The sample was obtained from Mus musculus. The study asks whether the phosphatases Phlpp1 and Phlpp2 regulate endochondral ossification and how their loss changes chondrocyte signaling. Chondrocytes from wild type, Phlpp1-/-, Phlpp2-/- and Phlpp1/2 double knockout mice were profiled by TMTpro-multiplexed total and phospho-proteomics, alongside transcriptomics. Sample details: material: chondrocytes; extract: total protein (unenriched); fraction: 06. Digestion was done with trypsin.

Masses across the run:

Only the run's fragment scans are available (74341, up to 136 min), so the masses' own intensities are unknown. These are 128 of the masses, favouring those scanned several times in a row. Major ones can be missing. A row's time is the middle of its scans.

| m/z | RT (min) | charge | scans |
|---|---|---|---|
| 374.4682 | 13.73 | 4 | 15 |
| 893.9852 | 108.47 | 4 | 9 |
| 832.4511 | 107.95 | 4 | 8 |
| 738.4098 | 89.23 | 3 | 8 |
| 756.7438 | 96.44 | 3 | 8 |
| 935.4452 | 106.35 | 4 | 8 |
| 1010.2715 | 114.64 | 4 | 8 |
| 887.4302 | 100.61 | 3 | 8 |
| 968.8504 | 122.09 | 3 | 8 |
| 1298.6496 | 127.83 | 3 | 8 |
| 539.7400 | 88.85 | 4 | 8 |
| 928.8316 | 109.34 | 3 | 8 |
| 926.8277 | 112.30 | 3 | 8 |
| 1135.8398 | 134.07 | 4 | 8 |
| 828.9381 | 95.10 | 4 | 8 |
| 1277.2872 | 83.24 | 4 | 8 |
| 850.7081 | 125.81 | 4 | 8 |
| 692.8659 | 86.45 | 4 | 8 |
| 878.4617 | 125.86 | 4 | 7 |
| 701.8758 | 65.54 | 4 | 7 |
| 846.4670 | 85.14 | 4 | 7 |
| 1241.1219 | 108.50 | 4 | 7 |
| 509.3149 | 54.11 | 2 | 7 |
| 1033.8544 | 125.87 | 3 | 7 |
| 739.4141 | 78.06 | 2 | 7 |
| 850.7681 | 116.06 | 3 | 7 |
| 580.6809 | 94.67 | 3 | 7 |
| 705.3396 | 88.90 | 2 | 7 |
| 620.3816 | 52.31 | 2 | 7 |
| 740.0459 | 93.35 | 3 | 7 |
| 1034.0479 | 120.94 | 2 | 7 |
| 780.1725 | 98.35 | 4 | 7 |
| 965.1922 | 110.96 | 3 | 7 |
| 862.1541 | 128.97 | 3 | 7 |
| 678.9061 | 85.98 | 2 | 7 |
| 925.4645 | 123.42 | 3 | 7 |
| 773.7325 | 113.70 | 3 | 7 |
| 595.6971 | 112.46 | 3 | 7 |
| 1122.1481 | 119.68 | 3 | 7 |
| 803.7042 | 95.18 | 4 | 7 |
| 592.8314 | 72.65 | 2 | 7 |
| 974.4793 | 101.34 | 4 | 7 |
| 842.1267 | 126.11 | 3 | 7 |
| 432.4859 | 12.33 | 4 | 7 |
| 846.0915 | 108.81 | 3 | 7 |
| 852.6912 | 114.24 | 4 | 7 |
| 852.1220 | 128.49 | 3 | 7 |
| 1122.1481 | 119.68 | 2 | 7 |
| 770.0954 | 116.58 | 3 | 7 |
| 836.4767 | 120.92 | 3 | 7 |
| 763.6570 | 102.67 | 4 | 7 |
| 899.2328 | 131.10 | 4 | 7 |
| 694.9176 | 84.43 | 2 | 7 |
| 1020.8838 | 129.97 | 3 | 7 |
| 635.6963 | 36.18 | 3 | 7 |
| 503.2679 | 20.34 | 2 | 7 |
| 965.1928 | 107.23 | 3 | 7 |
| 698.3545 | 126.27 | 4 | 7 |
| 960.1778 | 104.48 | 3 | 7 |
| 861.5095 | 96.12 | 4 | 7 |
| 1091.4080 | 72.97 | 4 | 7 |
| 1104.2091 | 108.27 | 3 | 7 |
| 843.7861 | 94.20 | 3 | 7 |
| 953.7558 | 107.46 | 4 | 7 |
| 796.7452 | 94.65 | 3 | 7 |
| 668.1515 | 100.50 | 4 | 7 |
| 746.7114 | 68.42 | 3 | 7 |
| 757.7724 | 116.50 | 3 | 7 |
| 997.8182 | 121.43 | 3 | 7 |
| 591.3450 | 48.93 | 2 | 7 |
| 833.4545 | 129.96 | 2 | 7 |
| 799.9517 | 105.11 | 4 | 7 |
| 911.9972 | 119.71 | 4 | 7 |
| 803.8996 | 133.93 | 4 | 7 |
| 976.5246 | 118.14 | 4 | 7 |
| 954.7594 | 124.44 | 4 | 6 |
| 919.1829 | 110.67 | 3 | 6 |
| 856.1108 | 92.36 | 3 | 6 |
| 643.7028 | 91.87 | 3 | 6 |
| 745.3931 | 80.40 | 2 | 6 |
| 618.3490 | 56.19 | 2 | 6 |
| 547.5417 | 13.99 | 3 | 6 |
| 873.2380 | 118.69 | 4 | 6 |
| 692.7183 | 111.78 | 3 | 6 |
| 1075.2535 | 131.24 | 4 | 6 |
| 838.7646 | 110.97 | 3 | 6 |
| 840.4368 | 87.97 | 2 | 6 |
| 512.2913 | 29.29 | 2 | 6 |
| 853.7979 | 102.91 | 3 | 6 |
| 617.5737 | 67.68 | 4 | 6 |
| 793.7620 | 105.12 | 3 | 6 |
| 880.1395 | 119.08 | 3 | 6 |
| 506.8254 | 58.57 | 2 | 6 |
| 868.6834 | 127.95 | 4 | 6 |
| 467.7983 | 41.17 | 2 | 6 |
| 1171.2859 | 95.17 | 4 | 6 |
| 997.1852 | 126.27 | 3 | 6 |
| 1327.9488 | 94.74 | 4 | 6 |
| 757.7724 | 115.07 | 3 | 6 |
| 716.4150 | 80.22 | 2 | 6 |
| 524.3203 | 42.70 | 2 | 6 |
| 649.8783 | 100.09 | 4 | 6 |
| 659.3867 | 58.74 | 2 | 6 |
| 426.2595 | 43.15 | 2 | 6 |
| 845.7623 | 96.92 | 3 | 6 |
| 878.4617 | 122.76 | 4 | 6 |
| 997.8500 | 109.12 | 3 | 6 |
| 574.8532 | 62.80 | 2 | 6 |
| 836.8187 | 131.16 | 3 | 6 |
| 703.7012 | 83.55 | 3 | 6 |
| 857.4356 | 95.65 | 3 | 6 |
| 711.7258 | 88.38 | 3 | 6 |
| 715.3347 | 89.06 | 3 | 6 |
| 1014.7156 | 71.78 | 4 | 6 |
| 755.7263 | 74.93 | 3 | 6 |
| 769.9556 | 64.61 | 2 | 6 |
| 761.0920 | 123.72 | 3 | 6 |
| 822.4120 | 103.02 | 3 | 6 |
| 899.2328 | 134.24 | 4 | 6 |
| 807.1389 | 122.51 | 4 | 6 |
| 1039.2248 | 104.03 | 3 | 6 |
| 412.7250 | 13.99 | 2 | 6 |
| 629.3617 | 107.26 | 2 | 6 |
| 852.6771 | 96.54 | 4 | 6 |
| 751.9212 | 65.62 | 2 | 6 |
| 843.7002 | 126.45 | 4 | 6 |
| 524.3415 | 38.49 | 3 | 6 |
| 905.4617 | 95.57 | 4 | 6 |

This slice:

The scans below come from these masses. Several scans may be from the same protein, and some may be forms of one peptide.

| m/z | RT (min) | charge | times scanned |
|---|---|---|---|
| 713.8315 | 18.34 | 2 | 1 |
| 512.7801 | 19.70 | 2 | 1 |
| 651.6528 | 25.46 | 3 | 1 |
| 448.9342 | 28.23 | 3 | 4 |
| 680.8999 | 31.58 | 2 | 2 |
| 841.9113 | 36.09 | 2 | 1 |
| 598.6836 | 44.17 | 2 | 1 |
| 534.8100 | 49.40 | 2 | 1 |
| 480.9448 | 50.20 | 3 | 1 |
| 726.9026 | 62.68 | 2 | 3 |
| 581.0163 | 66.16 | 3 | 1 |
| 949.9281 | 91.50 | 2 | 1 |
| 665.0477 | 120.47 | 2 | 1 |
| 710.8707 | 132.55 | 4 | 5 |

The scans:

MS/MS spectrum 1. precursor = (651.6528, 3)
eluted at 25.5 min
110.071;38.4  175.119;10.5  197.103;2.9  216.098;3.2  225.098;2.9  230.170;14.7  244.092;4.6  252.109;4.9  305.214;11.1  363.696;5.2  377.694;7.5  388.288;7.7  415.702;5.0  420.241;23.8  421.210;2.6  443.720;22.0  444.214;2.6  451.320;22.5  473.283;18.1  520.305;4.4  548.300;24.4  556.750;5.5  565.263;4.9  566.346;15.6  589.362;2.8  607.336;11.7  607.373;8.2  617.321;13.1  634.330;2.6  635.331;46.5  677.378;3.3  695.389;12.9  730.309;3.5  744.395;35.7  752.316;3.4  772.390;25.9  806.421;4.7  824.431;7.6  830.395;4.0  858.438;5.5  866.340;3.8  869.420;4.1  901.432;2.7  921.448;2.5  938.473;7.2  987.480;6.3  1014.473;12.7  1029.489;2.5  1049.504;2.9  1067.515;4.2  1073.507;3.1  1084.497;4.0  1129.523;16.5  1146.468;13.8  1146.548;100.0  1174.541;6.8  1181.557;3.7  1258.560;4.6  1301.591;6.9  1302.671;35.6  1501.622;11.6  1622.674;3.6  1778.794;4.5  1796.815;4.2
Fragment assignments:
451.320	y1
566.346	y2
695.389	y3
824.431	y4
938.473	y5
1067.515	y6
1181.557	y7
420.241	b1
548.300	b2
635.331	b3
772.390	b4
443.720	b5²⁺
1129.523	b7
565.263	b7²⁺
1258.560	b8
677.378	y3-H2O
806.421	y4-H2O
921.448	y5-NH3
1049.504	y6-H2O
1301.591	y8-NH3
617.321	b3-H2O
377.694	b4-H2O²⁺
556.750	b7-NH3²⁺
520.305	a2
607.336	a3
744.395	a4
197.103	int(SH-CO)
216.098	int(QS)
225.098	int(SH)
244.092	int(NE)
252.109	int(HN)
110.071	imm. H
305.214	intact tag
Best candidate: (tmtpro)-DQSHNENEEDK(tmtpro) (99%)
Protein: Bifunctional coenzyme A synthase (Coasy, Q9DBL7)

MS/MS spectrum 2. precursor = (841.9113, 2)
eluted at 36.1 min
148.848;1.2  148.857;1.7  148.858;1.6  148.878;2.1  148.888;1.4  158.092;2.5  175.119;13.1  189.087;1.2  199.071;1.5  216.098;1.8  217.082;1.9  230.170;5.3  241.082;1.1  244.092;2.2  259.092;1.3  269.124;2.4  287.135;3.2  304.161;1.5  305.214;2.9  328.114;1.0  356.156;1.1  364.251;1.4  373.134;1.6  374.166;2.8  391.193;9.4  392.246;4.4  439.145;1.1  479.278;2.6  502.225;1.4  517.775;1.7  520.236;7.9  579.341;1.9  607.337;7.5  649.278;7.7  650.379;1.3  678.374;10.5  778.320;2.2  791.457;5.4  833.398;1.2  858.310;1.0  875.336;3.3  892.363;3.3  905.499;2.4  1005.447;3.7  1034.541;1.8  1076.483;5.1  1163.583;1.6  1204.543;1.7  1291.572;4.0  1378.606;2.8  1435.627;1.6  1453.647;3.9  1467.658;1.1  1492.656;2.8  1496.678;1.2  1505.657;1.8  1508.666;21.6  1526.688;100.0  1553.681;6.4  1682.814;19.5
Fragment assignments:
175.119	y1
304.161	y2
391.193	y3
520.236	y4
649.278	y5
778.320	y6
892.363	y7
1005.447	y8
1076.483	y9
1204.543	y10
1291.572	y11
392.246	b1
479.278	b2
607.337	b3
678.374	b4
791.457	b5
905.499	b6
1034.541	b7
1163.583	b8
158.092	y1-NH3
287.135	y2-NH3
374.166	y3-NH3
502.225	y4-H2O
875.336	y7-NH3
364.251	a1
579.341	a3
650.379	a4
833.398	precursor-NH3²⁺
1682.814	precursor
373.134	int(NEE)
305.214	intact tag
Best candidate: (tmtpro)-SSQALNEEESER (99%)
Protein: Transmembrane protein 176B (Tmem176b, Q9R1Q6)

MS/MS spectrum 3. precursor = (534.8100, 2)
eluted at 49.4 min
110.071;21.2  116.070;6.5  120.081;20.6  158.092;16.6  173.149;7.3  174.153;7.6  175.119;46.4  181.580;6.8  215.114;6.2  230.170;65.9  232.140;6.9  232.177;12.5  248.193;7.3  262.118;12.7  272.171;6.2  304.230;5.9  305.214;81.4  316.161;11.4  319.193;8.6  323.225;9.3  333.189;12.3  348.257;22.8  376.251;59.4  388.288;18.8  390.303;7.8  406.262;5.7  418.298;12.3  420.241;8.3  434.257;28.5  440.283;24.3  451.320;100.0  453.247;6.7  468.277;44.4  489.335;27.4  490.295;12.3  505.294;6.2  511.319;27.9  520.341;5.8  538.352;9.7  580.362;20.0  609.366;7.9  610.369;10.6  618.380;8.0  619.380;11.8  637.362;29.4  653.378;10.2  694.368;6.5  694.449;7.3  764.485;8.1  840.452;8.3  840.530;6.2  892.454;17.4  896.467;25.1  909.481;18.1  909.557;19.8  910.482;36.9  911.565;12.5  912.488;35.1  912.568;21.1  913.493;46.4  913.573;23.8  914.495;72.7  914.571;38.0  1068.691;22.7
Fragment assignments:
175.119	y1
232.140	y2
333.189	y3
376.251	b1
490.295	b3
637.362	b4
158.092	y1-NH3
215.114	y2-NH3
316.161	y3-NH3
348.257	a1
609.366	a4
120.081	imm. F
305.214	intact tag
Best candidate: (tmtpro)-AGGFVTGR (99%)
Protein: DNA-directed RNA polymerase I subunit RPA1 (Polr1a, O35134)

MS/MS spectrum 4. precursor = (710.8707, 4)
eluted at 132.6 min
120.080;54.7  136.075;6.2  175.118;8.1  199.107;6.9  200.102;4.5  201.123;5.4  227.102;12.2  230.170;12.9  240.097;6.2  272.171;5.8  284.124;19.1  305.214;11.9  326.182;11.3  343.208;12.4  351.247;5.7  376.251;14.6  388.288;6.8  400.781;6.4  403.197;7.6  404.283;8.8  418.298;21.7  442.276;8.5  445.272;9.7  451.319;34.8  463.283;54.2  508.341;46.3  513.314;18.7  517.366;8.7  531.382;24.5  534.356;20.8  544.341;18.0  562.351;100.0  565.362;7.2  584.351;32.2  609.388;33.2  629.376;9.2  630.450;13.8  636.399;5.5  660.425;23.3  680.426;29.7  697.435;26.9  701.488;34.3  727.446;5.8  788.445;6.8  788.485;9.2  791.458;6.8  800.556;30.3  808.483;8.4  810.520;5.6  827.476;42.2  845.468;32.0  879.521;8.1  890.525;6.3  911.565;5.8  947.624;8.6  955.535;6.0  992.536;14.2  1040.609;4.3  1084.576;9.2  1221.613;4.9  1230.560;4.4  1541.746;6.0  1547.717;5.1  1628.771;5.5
Fragment assignments:
175.118	y1
343.208	y3
442.276	y4
513.314	y5
584.351	y6
697.435	y7
810.520	y8
911.565	y9
1040.609	y10
418.298	b1
531.382	b2
660.425	b3
788.485	b4
1221.613	b8
326.182	y3-NH3
120.080	imm. F
305.214	intact tag
Best candidate: (tmtpro)-LLEQGC(cam)TDFTTDLETILAAVPAR as its M+2 isotope (85%)
Protein: Probable ATP-dependent RNA helicase DDX49 (Ddx49, Q4FZF3)

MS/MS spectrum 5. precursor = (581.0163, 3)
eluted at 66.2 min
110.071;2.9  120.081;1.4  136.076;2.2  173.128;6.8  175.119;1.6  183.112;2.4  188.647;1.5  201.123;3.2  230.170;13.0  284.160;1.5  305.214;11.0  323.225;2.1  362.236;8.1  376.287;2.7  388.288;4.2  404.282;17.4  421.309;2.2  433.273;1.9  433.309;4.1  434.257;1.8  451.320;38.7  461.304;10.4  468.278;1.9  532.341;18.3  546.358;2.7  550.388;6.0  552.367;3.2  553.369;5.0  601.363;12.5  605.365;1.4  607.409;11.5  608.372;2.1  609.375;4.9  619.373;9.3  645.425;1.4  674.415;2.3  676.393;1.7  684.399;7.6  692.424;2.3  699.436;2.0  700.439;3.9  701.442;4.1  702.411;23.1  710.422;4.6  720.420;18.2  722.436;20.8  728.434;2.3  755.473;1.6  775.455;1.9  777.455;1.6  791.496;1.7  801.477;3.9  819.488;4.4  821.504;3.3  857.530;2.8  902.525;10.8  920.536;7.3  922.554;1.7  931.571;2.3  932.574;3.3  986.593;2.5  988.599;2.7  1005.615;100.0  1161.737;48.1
Fragment assignments:
451.320	y1
550.388	y2
607.409	y3
722.436	y4
821.504	y5
922.554	y6
404.282	b1
532.341	b2
619.373	b3
720.420	b4
819.488	b5
920.536	b6
433.309	y1-H2O
601.363	b3-H2O
702.411	b4-H2O
801.477	b5-H2O
902.525	b6-H2O
376.287	a1
692.424	a4
791.496	a5
173.128	int(TV-CO)
183.112	int(TV-H2O)
201.123	int(TV)
305.214	intact tag
Best candidate: (tmtpro)-VQSTVTVN(deam)GVK(tmtpro) (99%)
Protein: Transmembrane protein 176B (Tmem176b, Q9R1Q6)

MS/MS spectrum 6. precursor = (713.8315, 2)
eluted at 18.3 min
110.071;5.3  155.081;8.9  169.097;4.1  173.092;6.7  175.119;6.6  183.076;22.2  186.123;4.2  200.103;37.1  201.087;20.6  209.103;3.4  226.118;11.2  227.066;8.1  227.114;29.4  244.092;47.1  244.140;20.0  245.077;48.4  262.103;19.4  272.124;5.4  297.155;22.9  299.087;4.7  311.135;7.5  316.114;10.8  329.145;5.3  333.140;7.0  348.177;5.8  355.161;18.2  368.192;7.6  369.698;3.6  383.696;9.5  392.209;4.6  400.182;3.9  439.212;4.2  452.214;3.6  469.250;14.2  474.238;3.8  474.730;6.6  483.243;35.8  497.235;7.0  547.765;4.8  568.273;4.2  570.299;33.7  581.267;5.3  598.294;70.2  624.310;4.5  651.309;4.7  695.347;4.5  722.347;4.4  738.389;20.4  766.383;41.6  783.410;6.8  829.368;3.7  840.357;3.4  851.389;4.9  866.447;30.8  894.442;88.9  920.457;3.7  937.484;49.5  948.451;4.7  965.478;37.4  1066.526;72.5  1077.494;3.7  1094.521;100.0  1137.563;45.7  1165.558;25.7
Fragment assignments:
262.103	y2
333.140	y3
829.368	y8
244.140	b2
469.250	b4
598.294	b5
695.347	b6
348.177	b6²⁺
766.383	b7
383.696	b7²⁺
894.442	b8
965.478	b9
483.243	b9²⁺
1094.521	b10
547.765	b10²⁺
1165.558	b11
244.092	y2-H2O
245.077	y2-NH3
316.114	y3-NH3
227.114	b2-NH3
581.267	b5-NH3
439.212	b8-NH3²⁺
948.451	b9-NH3
474.238	b9-H2O²⁺
474.730	b9-NH3²⁺
1077.494	b10-NH3
570.299	a5
738.389	a7
866.447	a8
937.484	a9
1066.526	a10
1137.563	a11
169.097	int(PA)
173.092	int(AE-CO)
183.076	int(AE-H2O)
200.103	int(AQ)
201.087	int(AE)
226.118	int(PQ)
272.124	int(AEA)
297.155	int(PAQ)
311.135	int(QAE-H2O)
329.145	int(QAE)
355.161	int(PQE)
368.192	int(PAQA)
400.182	int(AQAE)
452.214	int(PQEP)
497.235	int(PAQAE)
568.273	int(PAQAEA)
651.309	int(PQEPAQ)
Best candidate: SRPQEPAQAEAQD (99%)
Protein: Probable ATP-dependent RNA helicase DDX49 (Ddx49, Q4FZF3)

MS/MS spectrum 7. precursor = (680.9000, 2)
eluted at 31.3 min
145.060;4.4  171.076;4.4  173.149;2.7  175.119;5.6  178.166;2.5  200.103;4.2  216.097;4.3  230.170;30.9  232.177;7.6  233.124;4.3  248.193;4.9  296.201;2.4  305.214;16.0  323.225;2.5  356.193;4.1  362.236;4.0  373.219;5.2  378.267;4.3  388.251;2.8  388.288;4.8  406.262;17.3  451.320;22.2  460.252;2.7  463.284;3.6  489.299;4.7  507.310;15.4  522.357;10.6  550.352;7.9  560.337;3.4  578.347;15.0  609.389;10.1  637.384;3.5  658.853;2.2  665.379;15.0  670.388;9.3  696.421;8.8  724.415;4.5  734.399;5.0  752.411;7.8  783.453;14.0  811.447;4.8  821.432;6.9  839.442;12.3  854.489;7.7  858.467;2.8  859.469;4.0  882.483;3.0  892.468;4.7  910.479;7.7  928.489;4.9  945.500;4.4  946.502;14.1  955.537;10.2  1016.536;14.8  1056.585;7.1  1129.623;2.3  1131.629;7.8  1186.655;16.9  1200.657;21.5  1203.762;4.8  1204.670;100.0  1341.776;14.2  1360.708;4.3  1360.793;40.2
Fragment assignments:
451.320	y1
522.357	y2
609.389	y3
696.421	y4
783.453	y5
854.489	y6
955.537	y7
406.262	b1
507.310	b2
578.347	b3
665.379	b4
752.411	b5
839.442	b6
910.479	b7
489.299	b2-H2O
560.337	b3-H2O
734.399	b5-H2O
821.432	b6-H2O
892.468	b7-H2O
378.267	a1
550.352	a3
637.384	a4
724.415	a5
811.447	a6
882.483	a7
1360.793	precursor
305.214	intact tag
Best candidate: (tmtpro)-TTASSSAK(tmtpro) (99%)
Protein: Receptor-interacting serine/threonine-protein kinase 3 (Ripk3, Q9QZL0)

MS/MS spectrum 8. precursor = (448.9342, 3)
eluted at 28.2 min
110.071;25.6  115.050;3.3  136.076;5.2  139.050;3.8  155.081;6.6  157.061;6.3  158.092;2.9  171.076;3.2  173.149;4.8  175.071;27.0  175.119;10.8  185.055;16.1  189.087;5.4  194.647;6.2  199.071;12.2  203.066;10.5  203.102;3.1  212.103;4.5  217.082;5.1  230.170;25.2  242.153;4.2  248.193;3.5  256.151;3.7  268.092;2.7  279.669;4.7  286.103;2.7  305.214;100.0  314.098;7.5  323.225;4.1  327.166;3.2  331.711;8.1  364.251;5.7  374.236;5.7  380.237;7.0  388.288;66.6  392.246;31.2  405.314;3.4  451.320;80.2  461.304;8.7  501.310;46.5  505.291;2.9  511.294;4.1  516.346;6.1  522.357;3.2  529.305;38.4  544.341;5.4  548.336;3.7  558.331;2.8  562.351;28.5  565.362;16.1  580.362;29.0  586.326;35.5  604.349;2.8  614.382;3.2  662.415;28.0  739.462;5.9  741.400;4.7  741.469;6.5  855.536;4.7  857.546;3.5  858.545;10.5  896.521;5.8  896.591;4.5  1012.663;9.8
Fragment assignments:
451.320	y1
565.362	y2
662.415	y3
331.711	y3²⁺
380.237	y4²⁺
392.246	b1
529.305	b2
586.326	b3
548.336	y2-NH3
511.294	b2-H2O
256.151	b2-H2O²⁺
364.251	a1
501.310	a2
558.331	a3
110.071	imm. H
305.214	intact tag
Best candidate: (tmtpro)-SHGPPNK(tmtpro) (99%)
Protein: Prolyl 3-hydroxylase OGFOD1 (Ogfod1, Q3U0K8)

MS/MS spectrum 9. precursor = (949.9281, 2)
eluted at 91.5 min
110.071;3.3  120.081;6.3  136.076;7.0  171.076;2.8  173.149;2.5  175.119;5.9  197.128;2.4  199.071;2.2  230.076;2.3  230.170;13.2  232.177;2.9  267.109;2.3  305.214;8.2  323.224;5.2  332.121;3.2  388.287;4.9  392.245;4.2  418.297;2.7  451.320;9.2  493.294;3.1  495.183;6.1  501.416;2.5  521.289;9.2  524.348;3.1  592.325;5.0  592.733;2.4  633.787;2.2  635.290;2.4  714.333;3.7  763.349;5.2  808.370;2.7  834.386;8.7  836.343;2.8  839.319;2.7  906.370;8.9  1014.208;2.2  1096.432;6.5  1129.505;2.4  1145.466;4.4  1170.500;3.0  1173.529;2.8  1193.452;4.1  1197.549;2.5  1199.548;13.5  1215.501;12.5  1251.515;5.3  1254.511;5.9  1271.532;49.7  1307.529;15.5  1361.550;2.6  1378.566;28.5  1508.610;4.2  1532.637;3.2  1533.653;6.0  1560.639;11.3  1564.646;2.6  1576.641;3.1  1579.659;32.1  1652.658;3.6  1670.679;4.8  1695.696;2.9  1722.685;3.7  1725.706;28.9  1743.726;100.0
Fragment assignments:
839.319	y7
1096.432	y9
1307.529	y11
1378.566	y12
392.245	b1
521.289	b2
592.325	b3
1193.452	y10-NH3
1361.550	y12-NH3
493.294	a2
120.081	imm. F
136.076	imm. Y
305.214	intact tag
Best candidate: (tmtpro)-SEAPNWATQDSGFY with a sodium ion in place of a proton (+21.982 Da); the site is not settled (40%)
Protein: Eukaryotic translation initiation factor 3 subunit E (Eif3e, P60229), if the peptide is right

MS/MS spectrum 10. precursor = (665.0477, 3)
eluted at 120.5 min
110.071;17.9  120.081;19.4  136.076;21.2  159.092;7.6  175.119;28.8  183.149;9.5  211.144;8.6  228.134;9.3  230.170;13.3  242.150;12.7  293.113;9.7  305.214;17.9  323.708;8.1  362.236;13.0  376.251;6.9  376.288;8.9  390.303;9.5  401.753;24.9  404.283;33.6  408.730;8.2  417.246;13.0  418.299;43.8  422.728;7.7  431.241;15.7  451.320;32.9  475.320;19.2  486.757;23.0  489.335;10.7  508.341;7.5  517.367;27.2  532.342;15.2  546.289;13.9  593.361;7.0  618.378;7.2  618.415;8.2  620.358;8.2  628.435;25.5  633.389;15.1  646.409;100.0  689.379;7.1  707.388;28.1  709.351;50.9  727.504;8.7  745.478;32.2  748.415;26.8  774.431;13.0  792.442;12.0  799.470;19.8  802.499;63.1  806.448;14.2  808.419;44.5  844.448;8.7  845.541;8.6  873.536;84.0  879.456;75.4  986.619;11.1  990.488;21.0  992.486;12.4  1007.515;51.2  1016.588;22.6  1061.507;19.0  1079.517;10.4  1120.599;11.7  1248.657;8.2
Fragment assignments:
175.119	y1
417.246	y3
546.289	y4
709.351	y5
808.419	y6
879.456	y7
1007.515	y8
1120.599	y9
1248.657	y11
404.283	b1
517.367	b2
646.409	b3
745.478	b4
802.499	b5
873.536	b6
986.619	b7
990.488	y8-NH3
376.288	a1
618.415	a3
845.541	a6
228.134	int(VGA)
242.150	int(LQ)
293.113	int(YE)
136.076	imm. Y
305.214	intact tag
Best candidate: (tmtpro)-VLEVGALQAVYELER (99%)
Protein: DNA-directed RNA polymerase I subunit RPA1 (Polr1a, O35134)

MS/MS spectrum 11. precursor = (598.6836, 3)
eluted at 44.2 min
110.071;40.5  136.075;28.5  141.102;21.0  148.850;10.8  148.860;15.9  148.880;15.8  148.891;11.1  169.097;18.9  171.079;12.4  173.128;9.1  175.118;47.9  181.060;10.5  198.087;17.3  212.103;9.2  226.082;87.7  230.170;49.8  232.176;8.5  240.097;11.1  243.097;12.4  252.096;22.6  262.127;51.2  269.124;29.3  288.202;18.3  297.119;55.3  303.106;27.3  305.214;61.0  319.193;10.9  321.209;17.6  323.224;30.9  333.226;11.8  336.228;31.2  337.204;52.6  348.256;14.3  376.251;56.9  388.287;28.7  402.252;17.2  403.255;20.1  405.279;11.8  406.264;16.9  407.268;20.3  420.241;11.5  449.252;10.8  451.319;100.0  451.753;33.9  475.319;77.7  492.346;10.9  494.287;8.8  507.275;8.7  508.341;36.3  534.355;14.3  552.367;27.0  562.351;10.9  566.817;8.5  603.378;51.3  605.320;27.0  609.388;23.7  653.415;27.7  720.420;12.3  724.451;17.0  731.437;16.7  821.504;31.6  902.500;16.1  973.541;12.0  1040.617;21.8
Fragment assignments:
451.319	y1
552.367	y2
653.415	y3
724.451	y4
821.504	y5
376.251	b1
475.319	b2
603.378	b3
731.437	b4
902.500	b6
973.541	b7
534.355	y2-H2O
402.252	y5-H2O²⁺
348.256	a1
305.214	intact tag
Best candidate: (tmtpro)-AVQQNGAPATTK(tmtpro) (99%)
Protein: Very long chain fatty acid elongase 1 (Elovl1, Q9JLJ5)

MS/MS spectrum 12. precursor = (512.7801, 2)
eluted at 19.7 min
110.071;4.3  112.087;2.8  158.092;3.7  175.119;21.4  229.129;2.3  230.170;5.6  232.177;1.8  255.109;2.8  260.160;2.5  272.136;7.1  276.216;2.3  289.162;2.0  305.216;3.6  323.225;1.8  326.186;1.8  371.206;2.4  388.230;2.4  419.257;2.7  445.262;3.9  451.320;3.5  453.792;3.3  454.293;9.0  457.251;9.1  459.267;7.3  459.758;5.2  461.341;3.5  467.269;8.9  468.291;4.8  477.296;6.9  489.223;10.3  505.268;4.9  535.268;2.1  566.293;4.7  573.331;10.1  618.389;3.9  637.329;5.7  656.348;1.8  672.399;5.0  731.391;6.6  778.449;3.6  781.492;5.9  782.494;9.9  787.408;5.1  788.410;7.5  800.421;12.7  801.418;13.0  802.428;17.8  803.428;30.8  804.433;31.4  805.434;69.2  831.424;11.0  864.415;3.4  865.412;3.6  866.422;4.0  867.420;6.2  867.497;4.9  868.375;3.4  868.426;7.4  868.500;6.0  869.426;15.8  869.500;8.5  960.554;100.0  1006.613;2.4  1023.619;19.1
Fragment assignments:
175.119	y1
289.162	y2
388.230	y3
459.267	y4
419.257	b2
566.293	b3
637.329	b4
158.092	y1-NH3
272.136	y2-NH3
371.206	y3-NH3
573.331	b4-CH4SO
672.399	b5-CH4SO
112.087	imm. R-NH3
305.216	intact tag
Best candidate: (tmtpro)-GGM(ox)AVNR (90%)
Protein: Bifunctional coenzyme A synthase (Coasy, Q9DBL7)

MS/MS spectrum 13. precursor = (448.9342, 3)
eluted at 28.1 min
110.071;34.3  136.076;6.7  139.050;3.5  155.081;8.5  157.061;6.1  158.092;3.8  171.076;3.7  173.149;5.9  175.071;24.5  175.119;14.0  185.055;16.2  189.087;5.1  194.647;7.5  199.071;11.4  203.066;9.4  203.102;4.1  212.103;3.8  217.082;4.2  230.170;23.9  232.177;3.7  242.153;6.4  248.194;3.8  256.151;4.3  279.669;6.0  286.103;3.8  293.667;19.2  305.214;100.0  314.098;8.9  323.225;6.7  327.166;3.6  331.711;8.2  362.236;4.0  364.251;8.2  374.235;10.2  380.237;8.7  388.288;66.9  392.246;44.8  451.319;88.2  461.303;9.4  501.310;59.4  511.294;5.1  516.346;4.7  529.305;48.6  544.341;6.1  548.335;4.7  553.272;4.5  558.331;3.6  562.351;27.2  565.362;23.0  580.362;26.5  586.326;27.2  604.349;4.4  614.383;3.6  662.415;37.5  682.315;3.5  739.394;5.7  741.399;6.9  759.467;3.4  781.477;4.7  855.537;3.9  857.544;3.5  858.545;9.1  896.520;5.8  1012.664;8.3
Same precursor as scan 8 and at about the same time. Shared peaks include scan 8's b1, b2, b3, y1, y2, y3, y3²⁺ and y4²⁺.
Fragment assignments:
451.319	y1
565.362	y2
662.415	y3
331.711	y3²⁺
759.467	y4
380.237	y4²⁺
392.246	b1
529.305	b2
586.326	b3
293.667	b3²⁺
548.335	y2-NH3
511.294	b2-H2O
256.151	b2-H2O²⁺
364.251	a1
501.310	a2
558.331	a3
155.081	int(GP)
212.103	int(PN)
110.071	imm. H
305.214	intact tag
Best candidate: (tmtpro)-SHGPPNK(tmtpro) (99%)
Protein: Prolyl 3-hydroxylase OGFOD1 (Ogfod1, Q3U0K8)

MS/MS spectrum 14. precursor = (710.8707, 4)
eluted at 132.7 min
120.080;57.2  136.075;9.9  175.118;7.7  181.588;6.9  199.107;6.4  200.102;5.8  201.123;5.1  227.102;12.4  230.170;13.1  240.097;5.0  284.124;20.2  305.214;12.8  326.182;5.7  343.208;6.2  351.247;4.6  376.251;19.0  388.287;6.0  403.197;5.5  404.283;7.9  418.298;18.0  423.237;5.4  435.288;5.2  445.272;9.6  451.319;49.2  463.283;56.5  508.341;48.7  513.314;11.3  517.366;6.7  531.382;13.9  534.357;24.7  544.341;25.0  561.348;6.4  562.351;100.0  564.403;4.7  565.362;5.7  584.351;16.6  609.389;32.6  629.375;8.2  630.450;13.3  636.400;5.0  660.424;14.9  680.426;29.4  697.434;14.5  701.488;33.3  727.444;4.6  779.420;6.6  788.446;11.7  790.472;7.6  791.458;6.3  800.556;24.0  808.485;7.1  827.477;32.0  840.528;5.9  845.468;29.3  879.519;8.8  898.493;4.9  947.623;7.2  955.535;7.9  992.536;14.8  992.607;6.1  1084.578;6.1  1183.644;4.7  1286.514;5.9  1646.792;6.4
Fragment assignments:
175.118	y1
343.208	y3
513.314	y5
584.351	y6
697.434	y7
418.298	b1
531.382	b2
660.424	b3
326.182	y3-NH3
120.080	imm. F
305.214	intact tag
Best candidate: (tmtpro)-LLEQ(deam)GC(cam)TDFTTDLETILAAVPAR as its M+1 isotope (60%) or (tmtpro)-LLEQGC(cam)TDFTTDLETILAAVPAR as its M+2 isotope (25%)
Protein: Probable ATP-dependent RNA helicase DDX49 (Ddx49, Q4FZF3)

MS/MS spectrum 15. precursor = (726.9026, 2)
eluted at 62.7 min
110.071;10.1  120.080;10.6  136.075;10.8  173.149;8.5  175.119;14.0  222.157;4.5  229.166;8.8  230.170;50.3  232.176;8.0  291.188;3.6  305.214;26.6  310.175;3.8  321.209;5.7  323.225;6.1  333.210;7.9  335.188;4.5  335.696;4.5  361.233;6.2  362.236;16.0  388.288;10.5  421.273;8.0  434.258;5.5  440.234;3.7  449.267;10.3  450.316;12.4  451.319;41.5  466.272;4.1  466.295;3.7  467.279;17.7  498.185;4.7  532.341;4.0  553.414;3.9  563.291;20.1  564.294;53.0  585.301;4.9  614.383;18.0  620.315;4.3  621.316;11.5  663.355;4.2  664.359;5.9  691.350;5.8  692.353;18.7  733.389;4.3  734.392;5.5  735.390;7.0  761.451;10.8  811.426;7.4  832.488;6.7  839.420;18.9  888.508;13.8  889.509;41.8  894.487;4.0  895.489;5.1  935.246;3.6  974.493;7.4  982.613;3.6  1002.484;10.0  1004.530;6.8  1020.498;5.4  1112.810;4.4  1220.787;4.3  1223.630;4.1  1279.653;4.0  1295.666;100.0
Fragment assignments:
451.319	y1
614.383	y2
761.451	y3
832.488	y4
889.509	y5
1004.530	y6
362.236	b1
449.267	b2
564.294	b3
621.316	b4
692.353	b5
839.420	b6
1002.484	b7
421.273	a2
664.359	a5
811.426	a6
974.493	a7
120.080	imm. F
136.075	imm. Y
305.214	intact tag
Best candidate: (tmtpro)-GSN(deam)GAFYK(tmtpro) (99%)
Protein: Fragile X messenger ribonucleoprotein 1 (Fmr1, P35922) (or a close relative)

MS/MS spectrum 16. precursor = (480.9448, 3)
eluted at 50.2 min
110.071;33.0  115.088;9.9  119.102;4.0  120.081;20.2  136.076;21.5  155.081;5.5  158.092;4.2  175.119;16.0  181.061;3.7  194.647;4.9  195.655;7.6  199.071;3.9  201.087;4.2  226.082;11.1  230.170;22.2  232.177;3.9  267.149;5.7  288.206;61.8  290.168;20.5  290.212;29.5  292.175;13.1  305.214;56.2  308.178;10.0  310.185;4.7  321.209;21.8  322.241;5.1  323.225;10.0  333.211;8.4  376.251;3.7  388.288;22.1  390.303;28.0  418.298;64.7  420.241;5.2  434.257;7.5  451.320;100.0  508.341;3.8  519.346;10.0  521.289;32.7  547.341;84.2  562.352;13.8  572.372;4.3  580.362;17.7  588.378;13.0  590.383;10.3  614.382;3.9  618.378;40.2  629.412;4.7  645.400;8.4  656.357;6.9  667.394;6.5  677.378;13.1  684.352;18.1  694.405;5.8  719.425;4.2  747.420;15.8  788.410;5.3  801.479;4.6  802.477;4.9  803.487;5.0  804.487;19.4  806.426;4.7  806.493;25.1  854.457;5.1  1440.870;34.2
Fragment assignments:
451.320	y1
580.362	y2
694.405	y3
418.298	b1
547.341	b2
618.378	b3
747.420	b4
562.352	y2-H2O
677.378	y3-NH3
806.426	y4-NH3
390.303	a1
519.346	a2
590.383	a3
719.425	a4
305.214	intact tag
Best candidate: (tmtpro)-IEAENEK(tmtpro) (75%) or (tmtpro)-LEAENEK(tmtpro) (20%)
Protein: Fragile X messenger ribonucleoprotein 1 (Fmr1, P35922)

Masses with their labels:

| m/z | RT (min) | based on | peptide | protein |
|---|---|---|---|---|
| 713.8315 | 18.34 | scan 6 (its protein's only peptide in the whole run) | SRPQEPAQAEAQD | Ddx49 (rests on one peptide) |
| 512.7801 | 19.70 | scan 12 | (tmtpro)-GGM(ox)AVNR | Coasy |
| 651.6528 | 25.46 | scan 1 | (tmtpro)-DQSHNENEEDK(tmtpro) | Coasy |
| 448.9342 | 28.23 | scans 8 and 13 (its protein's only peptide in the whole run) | (tmtpro)-SHGPPNK(tmtpro) | Ogfod1 (rests on one peptide) |
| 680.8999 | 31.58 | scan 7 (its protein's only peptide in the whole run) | (tmtpro)-TTASSSAK(tmtpro) | Ripk3 (rests on one peptide) |
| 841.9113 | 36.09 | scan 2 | (tmtpro)-SSQALNEEESER | Tmem176b |
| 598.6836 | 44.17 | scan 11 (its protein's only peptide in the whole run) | (tmtpro)-AVQQNGAPATTK(tmtpro) | Elovl1 (rests on one peptide) |
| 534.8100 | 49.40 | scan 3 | (tmtpro)-AGGFVTGR | Polr1a |
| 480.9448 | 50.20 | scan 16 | (tmtpro)-IEAENEK(tmtpro) (I or L uncertain) | Fmr1 |
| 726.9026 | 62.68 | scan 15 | (tmtpro)-GSN(deam)GAFYK(tmtpro) | Fmr1 (or a close relative) |
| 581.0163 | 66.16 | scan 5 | (tmtpro)-VQSTVTVN(deam)GVK(tmtpro) | Tmem176b |
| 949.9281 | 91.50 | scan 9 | (tmtpro)-SEAPNWATQDSGFY with a sodium ion in place of a proton (+21.982 Da) (unlocalised) (only a guess) | Eif3e, if the peptide is right |
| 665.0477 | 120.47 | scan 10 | (tmtpro)-VLEVGALQAVYELER | Polr1a |
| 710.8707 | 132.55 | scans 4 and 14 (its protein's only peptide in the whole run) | (tmtpro)-LLEQGC(cam)TDFTTDLETILAAVPAR as its M+2 isotope | Ddx49 (rests on one peptide) |

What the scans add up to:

- Scans 1 and 12: 2 peptides of Bifunctional coenzyme A synthase (Coasy, Q9DBL7). These scans cover residues 293-299 and 319-329 of its 563 residues.
- Scans 2 and 5: 2 peptides of Transmembrane protein 176B (Tmem176b, Q9R1Q6). These scans cover residues 2-12 and 231-242 of its 263 residues.
- Scans 3 and 10: 2 peptides of DNA-directed RNA polymerase I subunit RPA1 (Polr1a, O35134). These scans cover residues 126-140 and 954-961 of its 1717 residues.
- Scans 4, 6 and 14: 2 peptides of Probable ATP-dependent RNA helicase DDX49 (Ddx49, Q4FZF3). These scans cover residues 157-179 and 468-480 of its 480 residues.
- Scans 15 and 16: 2 peptides of Fragile X messenger ribonucleoprotein 1 (Fmr1, P35922). These scans cover residues 10-17 and 318-324 of its 614 residues. 1 of the peptides could also come from a close relative.